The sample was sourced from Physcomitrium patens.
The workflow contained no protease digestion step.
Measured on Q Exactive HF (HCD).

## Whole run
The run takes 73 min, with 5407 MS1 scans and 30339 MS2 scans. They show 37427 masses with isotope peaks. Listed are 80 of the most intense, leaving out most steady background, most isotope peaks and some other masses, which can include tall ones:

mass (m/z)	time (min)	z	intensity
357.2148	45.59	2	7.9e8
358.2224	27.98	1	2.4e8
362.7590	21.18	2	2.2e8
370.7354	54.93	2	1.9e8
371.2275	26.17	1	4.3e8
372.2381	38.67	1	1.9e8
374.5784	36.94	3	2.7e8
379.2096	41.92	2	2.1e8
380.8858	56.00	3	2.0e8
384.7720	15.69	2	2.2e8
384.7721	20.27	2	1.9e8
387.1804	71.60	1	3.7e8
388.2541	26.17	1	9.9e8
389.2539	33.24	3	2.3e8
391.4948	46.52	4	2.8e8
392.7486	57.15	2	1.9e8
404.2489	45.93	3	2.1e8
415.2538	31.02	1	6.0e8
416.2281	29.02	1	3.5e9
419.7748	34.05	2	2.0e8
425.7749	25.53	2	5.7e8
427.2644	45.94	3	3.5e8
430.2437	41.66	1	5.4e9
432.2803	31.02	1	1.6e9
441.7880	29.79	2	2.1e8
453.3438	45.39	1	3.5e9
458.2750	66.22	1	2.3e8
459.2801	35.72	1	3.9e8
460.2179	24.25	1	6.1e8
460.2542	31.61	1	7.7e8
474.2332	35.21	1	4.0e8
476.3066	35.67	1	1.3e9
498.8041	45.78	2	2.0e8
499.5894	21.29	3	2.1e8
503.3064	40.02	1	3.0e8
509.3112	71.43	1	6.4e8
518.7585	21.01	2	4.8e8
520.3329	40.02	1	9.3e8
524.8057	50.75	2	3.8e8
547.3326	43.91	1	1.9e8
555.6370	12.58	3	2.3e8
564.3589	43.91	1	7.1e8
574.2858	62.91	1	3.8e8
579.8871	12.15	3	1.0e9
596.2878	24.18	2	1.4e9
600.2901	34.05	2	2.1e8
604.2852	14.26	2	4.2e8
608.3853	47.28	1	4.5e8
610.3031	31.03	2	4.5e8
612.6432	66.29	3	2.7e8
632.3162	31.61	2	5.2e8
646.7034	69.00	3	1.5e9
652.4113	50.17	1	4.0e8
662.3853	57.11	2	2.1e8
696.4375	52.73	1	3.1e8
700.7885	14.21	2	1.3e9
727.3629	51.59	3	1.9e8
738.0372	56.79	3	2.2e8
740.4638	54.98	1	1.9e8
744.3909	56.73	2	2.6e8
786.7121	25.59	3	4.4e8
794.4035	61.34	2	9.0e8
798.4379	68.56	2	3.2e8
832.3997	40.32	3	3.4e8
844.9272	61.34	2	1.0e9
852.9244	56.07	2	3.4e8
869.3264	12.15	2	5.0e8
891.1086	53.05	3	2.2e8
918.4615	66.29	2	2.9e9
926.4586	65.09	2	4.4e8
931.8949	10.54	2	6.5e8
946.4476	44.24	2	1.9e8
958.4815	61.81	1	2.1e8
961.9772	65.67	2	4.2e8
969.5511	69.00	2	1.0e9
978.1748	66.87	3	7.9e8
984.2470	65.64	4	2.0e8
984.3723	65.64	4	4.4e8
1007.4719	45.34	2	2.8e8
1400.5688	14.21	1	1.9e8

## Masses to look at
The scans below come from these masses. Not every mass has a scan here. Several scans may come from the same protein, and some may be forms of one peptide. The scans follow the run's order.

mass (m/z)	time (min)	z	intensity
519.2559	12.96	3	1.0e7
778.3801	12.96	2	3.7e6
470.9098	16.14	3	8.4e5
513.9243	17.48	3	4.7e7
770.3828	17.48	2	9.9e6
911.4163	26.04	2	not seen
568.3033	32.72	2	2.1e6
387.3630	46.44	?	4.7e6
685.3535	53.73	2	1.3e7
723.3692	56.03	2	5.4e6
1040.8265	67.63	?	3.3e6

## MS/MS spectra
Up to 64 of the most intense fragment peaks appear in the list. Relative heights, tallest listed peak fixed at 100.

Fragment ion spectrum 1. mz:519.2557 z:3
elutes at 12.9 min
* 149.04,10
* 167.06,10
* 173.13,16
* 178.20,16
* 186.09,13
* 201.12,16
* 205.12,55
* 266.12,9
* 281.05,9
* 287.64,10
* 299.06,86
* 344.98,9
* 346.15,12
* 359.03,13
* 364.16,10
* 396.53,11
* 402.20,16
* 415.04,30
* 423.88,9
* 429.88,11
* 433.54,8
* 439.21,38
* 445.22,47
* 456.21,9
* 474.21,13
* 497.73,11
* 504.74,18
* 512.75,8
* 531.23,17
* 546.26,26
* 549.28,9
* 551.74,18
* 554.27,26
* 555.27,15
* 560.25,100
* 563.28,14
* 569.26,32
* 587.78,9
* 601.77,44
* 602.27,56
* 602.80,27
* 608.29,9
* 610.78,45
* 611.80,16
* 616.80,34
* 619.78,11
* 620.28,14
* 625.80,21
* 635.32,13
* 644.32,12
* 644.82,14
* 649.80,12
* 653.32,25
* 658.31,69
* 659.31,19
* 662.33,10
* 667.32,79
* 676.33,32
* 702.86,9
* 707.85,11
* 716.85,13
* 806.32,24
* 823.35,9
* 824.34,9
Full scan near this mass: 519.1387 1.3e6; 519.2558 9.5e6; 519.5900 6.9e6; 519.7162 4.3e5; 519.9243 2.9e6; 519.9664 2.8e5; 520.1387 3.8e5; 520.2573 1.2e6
Possible sequences: {"EPHQGAGM[Oxidation]KGQITVS": 0.90}
Source protein: Plastocyanin (LOC112274486, A9RT82)
Matched peaks:
186.09 → int. GAG
205.12 → y2
346.15 → b3-H2O
364.16 → b3
474.21 → b4-H2O
531.23 → b5-H2O
560.25 → b11-H2O 2+
569.26 → b11 2+
602.27 → b6-H2O
616.80 → b12-H2O 2+
620.28 → b6
625.80 → b12 2+
667.32 → b13-H2O 2+
676.33 → b13 2+
716.85 → b14-H2O 2+
806.32 → b8-H2O
824.34 → b8

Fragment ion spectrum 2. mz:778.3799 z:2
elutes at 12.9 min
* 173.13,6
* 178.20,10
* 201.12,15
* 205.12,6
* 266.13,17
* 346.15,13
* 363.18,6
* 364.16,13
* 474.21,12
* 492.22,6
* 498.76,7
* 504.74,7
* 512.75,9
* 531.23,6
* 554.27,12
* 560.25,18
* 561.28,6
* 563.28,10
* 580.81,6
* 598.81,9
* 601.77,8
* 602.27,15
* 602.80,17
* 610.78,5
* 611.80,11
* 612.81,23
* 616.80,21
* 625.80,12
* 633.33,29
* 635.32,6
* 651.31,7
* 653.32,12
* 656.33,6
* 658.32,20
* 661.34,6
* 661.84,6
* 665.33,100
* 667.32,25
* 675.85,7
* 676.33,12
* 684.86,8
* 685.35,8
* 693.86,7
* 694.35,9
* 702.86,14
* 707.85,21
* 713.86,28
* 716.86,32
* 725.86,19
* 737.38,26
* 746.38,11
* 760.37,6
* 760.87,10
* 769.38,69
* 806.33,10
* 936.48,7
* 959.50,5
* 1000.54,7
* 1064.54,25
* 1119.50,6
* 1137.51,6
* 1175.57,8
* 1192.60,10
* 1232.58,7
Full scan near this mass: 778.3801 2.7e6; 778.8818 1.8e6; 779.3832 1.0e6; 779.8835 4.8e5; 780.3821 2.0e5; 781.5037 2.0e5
Same neutral mass as scan 1, in a different charge state and at about the same time. Shared peaks include scan 1's b3, b12 2+, b13 2+ and y2.
Possible sequences: {"EPHQGAGM[Oxidation]KGQITVS": 0.99}
Source protein: Plastocyanin (LOC112274486, A9RT82)
Matched peaks:
173.13 → int. TV-CO
201.12 → int. TV
205.12 → y2
266.13 → int. HQ
346.15 → b3-H2O
363.18 → int. PHQ
364.16 → b3
474.21 → b4-H2O
492.22 → b4
531.23 → b5-H2O
560.25 → b11-H2O 2+
602.27 → b6-H2O
616.80 → b12-H2O 2+
625.80 → b12 2+
633.33 → y13-CH4SO 2+
656.33 → y13-H2O 2+
665.33 → y13 2+
667.32 → b13-H2O 2+
676.33 → b13 2+
713.86 → y14 2+
716.86 → b14-H2O 2+
725.86 → b14 2+
746.38 → precursor-CH4SO 2+
769.38 → precursor-H2O 2+
806.33 → b8-H2O
936.48 → y9
1000.54 → y11-CH4SO
1064.54 → y11
1119.50 → b11-H2O
1137.51 → b11
1175.57 → y12-NH3
1192.60 → y12
1232.58 → b12-H2O

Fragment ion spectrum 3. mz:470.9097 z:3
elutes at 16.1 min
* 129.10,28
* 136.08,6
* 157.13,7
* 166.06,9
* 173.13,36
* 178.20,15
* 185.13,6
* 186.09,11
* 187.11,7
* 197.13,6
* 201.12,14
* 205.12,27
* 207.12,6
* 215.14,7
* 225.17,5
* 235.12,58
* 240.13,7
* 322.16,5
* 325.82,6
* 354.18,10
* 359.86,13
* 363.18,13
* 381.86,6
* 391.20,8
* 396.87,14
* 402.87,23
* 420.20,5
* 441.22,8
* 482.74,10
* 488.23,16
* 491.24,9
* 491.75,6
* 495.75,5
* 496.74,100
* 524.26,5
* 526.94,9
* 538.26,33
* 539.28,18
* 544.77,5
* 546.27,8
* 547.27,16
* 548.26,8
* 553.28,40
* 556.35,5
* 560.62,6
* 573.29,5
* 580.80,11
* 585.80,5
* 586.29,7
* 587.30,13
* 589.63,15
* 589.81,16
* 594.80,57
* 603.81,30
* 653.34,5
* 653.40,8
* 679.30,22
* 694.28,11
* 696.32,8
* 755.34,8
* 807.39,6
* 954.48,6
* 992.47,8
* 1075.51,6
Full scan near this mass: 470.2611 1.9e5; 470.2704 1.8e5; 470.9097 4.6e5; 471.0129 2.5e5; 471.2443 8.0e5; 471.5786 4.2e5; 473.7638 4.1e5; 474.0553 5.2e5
Compared with scan 2, the neutral mass is about 145.04 Da lighter. Shared peaks include that scan's y2. Moved by the same mass, divided by the ion's charge: scan 2's b11 to 992.47 (b10 here), b12 2+ to 553.28 (b11 2+ here), b13 2+ to 603.81 (b12 2+ here), b14 2+ to 653.34 (b13 2+ here).
Possible sequences: {"PHQGAGMKGQITVS": 0.99}
Source protein: Plastocyanin (LOC112274486, A9RT82)
Matched peaks:
173.13 → int. TV-CO
186.09 → int. QG
187.11 → y2-H2O
197.13 → int. IT-H2O
201.12 → int. TV
205.12 → y2
207.12 → a2
215.14 → int. IT
235.12 → b2
363.18 → b3
420.20 → b4
488.23 → b10-NH3 2+
491.24 → b5
496.74 → b10 2+
544.77 → b11-NH3 2+
548.26 → b6
553.28 → b11 2+
594.80 → b12-H2O 2+
603.81 → b12 2+
653.34 → b13 2+
679.30 → b7
807.39 → b8
992.47 → b10

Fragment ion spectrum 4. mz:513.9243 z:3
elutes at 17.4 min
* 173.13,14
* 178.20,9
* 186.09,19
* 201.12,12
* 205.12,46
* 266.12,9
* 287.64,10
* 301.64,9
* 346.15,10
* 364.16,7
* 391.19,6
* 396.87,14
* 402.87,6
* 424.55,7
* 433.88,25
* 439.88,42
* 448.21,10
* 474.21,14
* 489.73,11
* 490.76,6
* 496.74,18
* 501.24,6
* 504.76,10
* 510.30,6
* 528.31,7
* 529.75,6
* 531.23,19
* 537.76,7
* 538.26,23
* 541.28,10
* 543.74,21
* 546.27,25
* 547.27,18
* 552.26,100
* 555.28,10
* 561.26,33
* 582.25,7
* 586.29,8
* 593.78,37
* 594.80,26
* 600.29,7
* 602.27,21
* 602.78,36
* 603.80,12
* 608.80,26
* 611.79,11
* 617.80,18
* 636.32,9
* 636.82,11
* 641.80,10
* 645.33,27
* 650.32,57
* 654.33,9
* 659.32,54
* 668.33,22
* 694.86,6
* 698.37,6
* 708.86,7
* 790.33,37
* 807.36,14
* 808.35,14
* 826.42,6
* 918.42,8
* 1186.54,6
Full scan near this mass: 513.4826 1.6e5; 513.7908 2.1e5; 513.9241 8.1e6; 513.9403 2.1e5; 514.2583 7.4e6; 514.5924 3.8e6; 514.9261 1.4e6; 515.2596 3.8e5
Compared with scan 2, the neutral mass is about 15.99 Da lighter. Recurring here: scan 2's b3 and y2. Shifted by that mass, divided by the ion's charge: scan 2's b12 2+ to 617.80, b13 2+ to 668.33.
Possible sequences: {"EPHQGAGMKGQITVS": 0.90}
Source protein: Plastocyanin (LOC112274486, A9RT82)
Matched peaks:
173.13 → int. TV-CO
186.09 → int. QG
201.12 → int. TV
205.12 → y2
266.12 → int. HQ
301.64 → b6-H2O 2+
346.15 → b3-H2O
364.16 → b3
474.21 → b4-H2O
531.23 → b5-H2O
552.26 → b11-H2O 2+
561.26 → b11 2+
602.27 → b6-H2O
608.80 → b12-H2O 2+
617.80 → b12 2+
659.32 → b13-H2O 2+
668.33 → b13 2+
708.86 → b14-H2O 2+
790.33 → b8-H2O
808.35 → b8
918.42 → b9-H2O

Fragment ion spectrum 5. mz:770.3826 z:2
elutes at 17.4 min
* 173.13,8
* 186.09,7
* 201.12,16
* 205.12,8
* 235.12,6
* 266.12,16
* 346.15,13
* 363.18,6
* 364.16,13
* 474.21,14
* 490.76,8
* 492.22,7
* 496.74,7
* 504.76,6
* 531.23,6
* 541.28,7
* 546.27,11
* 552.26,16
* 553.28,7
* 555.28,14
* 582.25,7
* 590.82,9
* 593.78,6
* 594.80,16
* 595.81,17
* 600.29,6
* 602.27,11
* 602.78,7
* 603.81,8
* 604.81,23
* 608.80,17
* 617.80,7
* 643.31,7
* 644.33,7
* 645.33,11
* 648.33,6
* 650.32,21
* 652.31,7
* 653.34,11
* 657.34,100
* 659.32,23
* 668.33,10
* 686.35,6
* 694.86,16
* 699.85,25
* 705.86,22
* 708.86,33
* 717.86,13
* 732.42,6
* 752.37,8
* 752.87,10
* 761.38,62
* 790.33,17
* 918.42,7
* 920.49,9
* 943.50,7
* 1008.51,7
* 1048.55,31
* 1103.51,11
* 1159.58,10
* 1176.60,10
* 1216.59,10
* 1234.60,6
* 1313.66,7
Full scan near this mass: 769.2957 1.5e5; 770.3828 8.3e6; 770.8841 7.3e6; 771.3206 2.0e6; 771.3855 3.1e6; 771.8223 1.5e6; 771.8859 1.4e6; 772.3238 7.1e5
The same neutral mass as scan 4, in a different charge state and at about the same time. Recurring here: scan 4's b3, b12 2+, b13 2+ and y2.
Possible sequences: {"EPHQGAGMKGQITVS": 0.99}
Source protein: Plastocyanin (LOC112274486, A9RT82)
Matched peaks:
173.13 → int. TV-CO
186.09 → int. QG
201.12 → int. TV
205.12 → y2
235.12 → int. PH
266.12 → int. HQ
346.15 → b3-H2O
363.18 → int. PHQ
364.16 → b3
474.21 → b4-H2O
492.22 → b4
531.23 → b5-H2O
552.26 → b11-H2O 2+
602.27 → b6-H2O
608.80 → b12-H2O 2+
617.80 → b12 2+
648.33 → y13-H2O 2+
657.34 → y13 2+
659.32 → b13-H2O 2+
668.33 → b13 2+
705.86 → y14 2+
708.86 → b14-H2O 2+
717.86 → b14 2+
732.42 → y7
761.38 → precursor-H2O 2+
790.33 → b8-H2O
918.42 → b9-H2O
920.49 → y9
1048.55 → y11
1103.51 → b11-H2O
1159.58 → y12-NH3
1176.60 → y12
1216.59 → b12-H2O
1234.60 → b12
1313.66 → y13

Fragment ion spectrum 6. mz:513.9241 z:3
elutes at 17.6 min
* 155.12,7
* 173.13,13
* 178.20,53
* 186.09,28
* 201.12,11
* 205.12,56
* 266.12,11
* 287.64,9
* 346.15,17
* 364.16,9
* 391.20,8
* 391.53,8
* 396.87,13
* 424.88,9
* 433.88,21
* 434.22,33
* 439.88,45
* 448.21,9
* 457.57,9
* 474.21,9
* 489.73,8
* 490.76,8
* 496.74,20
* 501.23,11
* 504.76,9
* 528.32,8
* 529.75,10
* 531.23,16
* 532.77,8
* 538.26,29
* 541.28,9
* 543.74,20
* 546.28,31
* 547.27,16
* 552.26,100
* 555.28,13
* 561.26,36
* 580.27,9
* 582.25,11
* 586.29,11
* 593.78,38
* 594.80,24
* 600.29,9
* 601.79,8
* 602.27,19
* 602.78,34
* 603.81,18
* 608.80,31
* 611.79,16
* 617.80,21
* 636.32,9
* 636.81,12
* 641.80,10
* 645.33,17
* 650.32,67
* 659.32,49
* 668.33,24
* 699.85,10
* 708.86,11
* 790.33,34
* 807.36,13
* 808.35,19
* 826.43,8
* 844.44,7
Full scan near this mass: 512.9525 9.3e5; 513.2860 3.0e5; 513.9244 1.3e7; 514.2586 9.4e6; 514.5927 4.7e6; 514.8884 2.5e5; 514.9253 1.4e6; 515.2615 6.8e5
The same neutral mass as scan 5, in a different charge state and at about the same time. Shared peaks include scan 5's b3, b12 2+, b13 2+ and y2.
Possible sequences: {"EPHQGAGMKGQITVS": 0.90}
Source protein: Plastocyanin (LOC112274486, A9RT82)
Matched peaks:
186.09 → int. GAG
205.12 → y2
346.15 → b3-H2O
364.16 → b3
474.21 → b4-H2O
531.23 → b5-H2O
552.26 → b11-H2O 2+
561.26 → b11 2+
602.27 → b6-H2O
608.80 → b12-H2O 2+
617.80 → b12 2+
659.32 → b13-H2O 2+
668.33 → b13 2+
708.86 → b14-H2O 2+
790.33 → b8-H2O
808.35 → b8

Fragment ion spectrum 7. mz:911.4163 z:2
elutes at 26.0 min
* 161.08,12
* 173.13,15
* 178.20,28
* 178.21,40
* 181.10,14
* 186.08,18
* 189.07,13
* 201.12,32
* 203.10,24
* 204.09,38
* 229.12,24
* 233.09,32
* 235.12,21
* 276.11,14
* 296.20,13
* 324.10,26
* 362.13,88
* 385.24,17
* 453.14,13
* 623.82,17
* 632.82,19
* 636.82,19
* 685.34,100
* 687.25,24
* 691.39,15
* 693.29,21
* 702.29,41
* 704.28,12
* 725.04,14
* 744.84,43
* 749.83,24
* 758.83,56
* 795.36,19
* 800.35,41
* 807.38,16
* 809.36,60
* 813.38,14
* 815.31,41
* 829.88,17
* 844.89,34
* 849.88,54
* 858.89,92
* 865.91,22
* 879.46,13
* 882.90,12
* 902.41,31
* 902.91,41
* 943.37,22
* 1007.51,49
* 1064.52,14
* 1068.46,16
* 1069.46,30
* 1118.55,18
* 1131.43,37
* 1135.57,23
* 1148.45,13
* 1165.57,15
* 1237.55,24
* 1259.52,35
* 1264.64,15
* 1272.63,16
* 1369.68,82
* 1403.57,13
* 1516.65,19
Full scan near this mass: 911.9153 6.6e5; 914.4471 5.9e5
Compared with scan 1, this peptide measures about 266.07 Da heavier. Shifted by that mass, divided by the ion's charge: scan 1's b11 2+ to 702.29 (b13 2+ here), b12 2+ to 758.83 (b14 2+ here), b13 2+ to 809.36 (b15 2+ here).
Possible sequences: {"YCEPHQGAGM[Oxidation]KGQITVS": 0.85, "YCEPHGQAGM[Oxidation]KGQITVS": 0.15}
Source protein: Plastocyanin (LOC112274486, A9RT82)
Matched peaks for the first candidate:
693.29 → b13-H2O 2+
702.29 → b13 2+
749.83 → b14-H2O 2+
758.83 → b14 2+
800.35 → b15-H2O 2+
809.36 → b15 2+
815.31 → b7
829.88 → y16 2+
849.88 → b16-H2O 2+
858.89 → b16 2+
879.46 → y8
902.41 → precursor-H2O 2+
902.91 → precursor-NH3 2+
943.37 → b9
1007.51 → y10
1403.57 → b13
1516.65 → b14

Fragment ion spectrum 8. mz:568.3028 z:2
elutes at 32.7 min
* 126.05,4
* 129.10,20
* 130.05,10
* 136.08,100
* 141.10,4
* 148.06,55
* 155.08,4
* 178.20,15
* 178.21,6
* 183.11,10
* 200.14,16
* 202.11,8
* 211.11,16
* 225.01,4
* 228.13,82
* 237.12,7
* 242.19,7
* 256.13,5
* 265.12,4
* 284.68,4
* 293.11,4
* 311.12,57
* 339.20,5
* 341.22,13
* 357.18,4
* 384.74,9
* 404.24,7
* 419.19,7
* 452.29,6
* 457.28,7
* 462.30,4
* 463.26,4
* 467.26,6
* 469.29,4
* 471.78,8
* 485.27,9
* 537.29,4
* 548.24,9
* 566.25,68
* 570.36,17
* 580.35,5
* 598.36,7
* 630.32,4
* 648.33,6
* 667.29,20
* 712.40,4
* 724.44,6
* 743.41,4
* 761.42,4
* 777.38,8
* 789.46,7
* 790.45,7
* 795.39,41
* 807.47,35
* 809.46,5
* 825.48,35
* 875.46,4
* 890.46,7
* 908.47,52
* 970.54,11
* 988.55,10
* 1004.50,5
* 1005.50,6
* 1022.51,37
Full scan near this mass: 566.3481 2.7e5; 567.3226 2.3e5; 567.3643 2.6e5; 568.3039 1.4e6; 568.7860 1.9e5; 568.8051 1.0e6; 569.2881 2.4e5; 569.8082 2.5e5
Possible sequences: {"INLKTPGTYE": 0.99}
Source protein: Plastocyanin (LOC112274486, A9RT82)
Matched peaks:
130.05 → y1-H2O
136.08 → Imm-Y
148.06 → y1
155.08 → int. PG
200.14 → a2
211.11 → b2-NH3
228.13 → b2
237.12 → int. TY-CO
242.19 → int. LK
256.13 → int. TPG
265.12 → int. TY
293.11 → y2-H2O
311.12 → y2
341.22 → b3
357.18 → int. TPGT
404.24 → b8-H2O 2+
419.19 → int. PGTY
452.29 → b4-NH3
457.28 → int. NLKT
548.24 → y5-H2O
566.25 → y5
570.36 → b5
667.29 → y6
724.44 → b7
777.38 → y7-H2O
795.39 → y7
807.47 → b8-H2O
825.48 → b8
890.46 → y8-H2O
908.47 → y8
970.54 → b9-H2O
988.55 → b9
1004.50 → y9-H2O
1022.51 → y9

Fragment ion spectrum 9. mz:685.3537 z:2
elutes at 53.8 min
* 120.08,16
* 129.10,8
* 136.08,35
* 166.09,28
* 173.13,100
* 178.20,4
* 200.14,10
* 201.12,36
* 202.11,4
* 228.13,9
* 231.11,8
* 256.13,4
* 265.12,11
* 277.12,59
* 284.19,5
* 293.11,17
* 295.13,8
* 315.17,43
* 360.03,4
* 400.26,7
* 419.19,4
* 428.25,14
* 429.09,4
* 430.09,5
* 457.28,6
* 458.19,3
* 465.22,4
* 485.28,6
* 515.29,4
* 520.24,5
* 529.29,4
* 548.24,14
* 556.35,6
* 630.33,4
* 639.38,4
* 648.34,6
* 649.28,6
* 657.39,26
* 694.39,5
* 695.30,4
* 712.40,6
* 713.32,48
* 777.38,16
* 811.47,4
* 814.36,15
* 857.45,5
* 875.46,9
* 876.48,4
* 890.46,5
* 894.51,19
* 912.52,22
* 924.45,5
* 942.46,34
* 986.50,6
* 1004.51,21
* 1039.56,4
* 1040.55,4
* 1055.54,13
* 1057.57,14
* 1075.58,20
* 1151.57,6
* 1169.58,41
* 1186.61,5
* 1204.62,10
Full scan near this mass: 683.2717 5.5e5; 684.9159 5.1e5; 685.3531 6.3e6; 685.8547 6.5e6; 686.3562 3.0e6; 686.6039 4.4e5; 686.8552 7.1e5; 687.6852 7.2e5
Possible sequences: {"SINLKTPGTYEF": 0.99}
Source protein: Plastocyanin (LOC112274486, A9RT82)
Matched peaks:
120.08 → Imm-F
136.08 → Imm-Y
166.09 → y1
173.13 → a2
200.14 → int. IN-CO
201.12 → b2
228.13 → int. IN
256.13 → int. TPG
265.12 → int. TY
277.12 → y2-H2O
293.11 → int. YE
295.13 → y2
315.17 → b3
400.26 → a4
419.19 → int. PGTY
428.25 → b4
457.28 → int. NLKT
458.19 → y3
529.29 → b10-H2O 2+
548.24 → int. PGTYE
556.35 → b5
639.38 → b6-H2O
657.39 → b6
695.30 → y6-H2O
713.32 → y6
811.47 → b8
814.36 → y7
894.51 → b9-H2O
912.52 → b9
924.45 → y8-H2O
942.46 → y8
1055.54 → y9
1057.57 → b10-H2O
1075.58 → b10
1151.57 → y10-H2O
1169.58 → y10
1186.61 → b11-H2O
1204.62 → b11

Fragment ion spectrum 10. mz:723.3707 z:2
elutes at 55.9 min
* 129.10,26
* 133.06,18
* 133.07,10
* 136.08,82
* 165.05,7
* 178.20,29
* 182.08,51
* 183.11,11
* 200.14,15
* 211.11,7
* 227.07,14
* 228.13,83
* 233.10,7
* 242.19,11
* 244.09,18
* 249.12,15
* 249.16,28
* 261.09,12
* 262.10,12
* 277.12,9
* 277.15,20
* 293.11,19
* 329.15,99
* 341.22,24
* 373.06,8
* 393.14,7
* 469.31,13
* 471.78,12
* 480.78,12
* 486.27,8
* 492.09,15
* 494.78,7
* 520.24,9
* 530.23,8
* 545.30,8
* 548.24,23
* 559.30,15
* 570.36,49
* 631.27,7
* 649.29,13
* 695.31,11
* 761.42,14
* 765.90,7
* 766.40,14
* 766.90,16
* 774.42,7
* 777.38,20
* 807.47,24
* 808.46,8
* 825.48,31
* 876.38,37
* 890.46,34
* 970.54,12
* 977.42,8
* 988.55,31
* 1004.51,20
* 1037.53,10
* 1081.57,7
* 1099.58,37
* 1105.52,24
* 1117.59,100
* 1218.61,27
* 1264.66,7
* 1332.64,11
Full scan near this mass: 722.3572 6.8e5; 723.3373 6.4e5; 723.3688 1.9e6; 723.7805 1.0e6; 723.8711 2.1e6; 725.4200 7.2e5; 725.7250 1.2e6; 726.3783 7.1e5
Against scan 8, this peptide measures about 310.14 Da heavier. Shared peaks include scan 8's b2, b3, b5, b8 and b9. Moved by the same mass: scan 8's y5 to 876.38 (y7 here), y6 to 977.42 (y8 here), y7 to 1105.52 (y9 here), y8 to 1218.61 (y10 here), y9 to 1332.64 (y11 here).
Possible sequences: {"INLKTPGTYEFY": 0.99}
Source protein: Plastocyanin (LOC112274486, A9RT82)
Matched peaks:
136.08 → Imm-Y
182.08 → y1
200.14 → a2
211.11 → b2-NH3
228.13 → b2
242.19 → int. LK
249.12 → int. EF-CO
277.12 → int. EF
293.11 → int. YE
329.15 → y2
341.22 → b3
469.31 → b4
494.78 → b9 2+
548.24 → int. PGTYE
559.30 → b10 2+
570.36 → b5
695.31 → int. PGTYEF
807.47 → b8-H2O
808.46 → b8-NH3
825.48 → b8
876.38 → y7
970.54 → b9-H2O
977.42 → y8
988.55 → b9
1099.58 → b10-H2O
1105.52 → y9
1117.59 → b10
1218.61 → y10
1264.66 → b11
1332.64 → y11

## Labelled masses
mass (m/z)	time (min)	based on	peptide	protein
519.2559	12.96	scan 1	EPHQGAGM[Oxidation]KGQITVS	Plastocyanin (A9RT82)
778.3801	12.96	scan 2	EPHQGAGM[Oxidation]KGQITVS	Plastocyanin (A9RT82)
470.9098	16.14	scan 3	PHQGAGMKGQITVS	Plastocyanin (A9RT82)
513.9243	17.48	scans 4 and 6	EPHQGAGMKGQITVS	Plastocyanin (A9RT82)
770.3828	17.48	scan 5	EPHQGAGMKGQITVS	Plastocyanin (A9RT82)
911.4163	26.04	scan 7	YCEPHQGAGM[Oxidation]KGQITVS	Plastocyanin (A9RT82)
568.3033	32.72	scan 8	INLKTPGTYE	Plastocyanin (A9RT82)
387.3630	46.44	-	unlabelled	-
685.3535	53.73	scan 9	SINLKTPGTYEF	Plastocyanin (A9RT82)
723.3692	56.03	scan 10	INLKTPGTYEFY	Plastocyanin (A9RT82)
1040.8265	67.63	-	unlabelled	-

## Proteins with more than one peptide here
- Scans 1, 2, 3, 4, 5, 6, 7, 8, 9 and 10: 6 peptides of Plastocyanin (LOC112274486, A9RT82). These scans cover residues 139-167 of its 167 residues.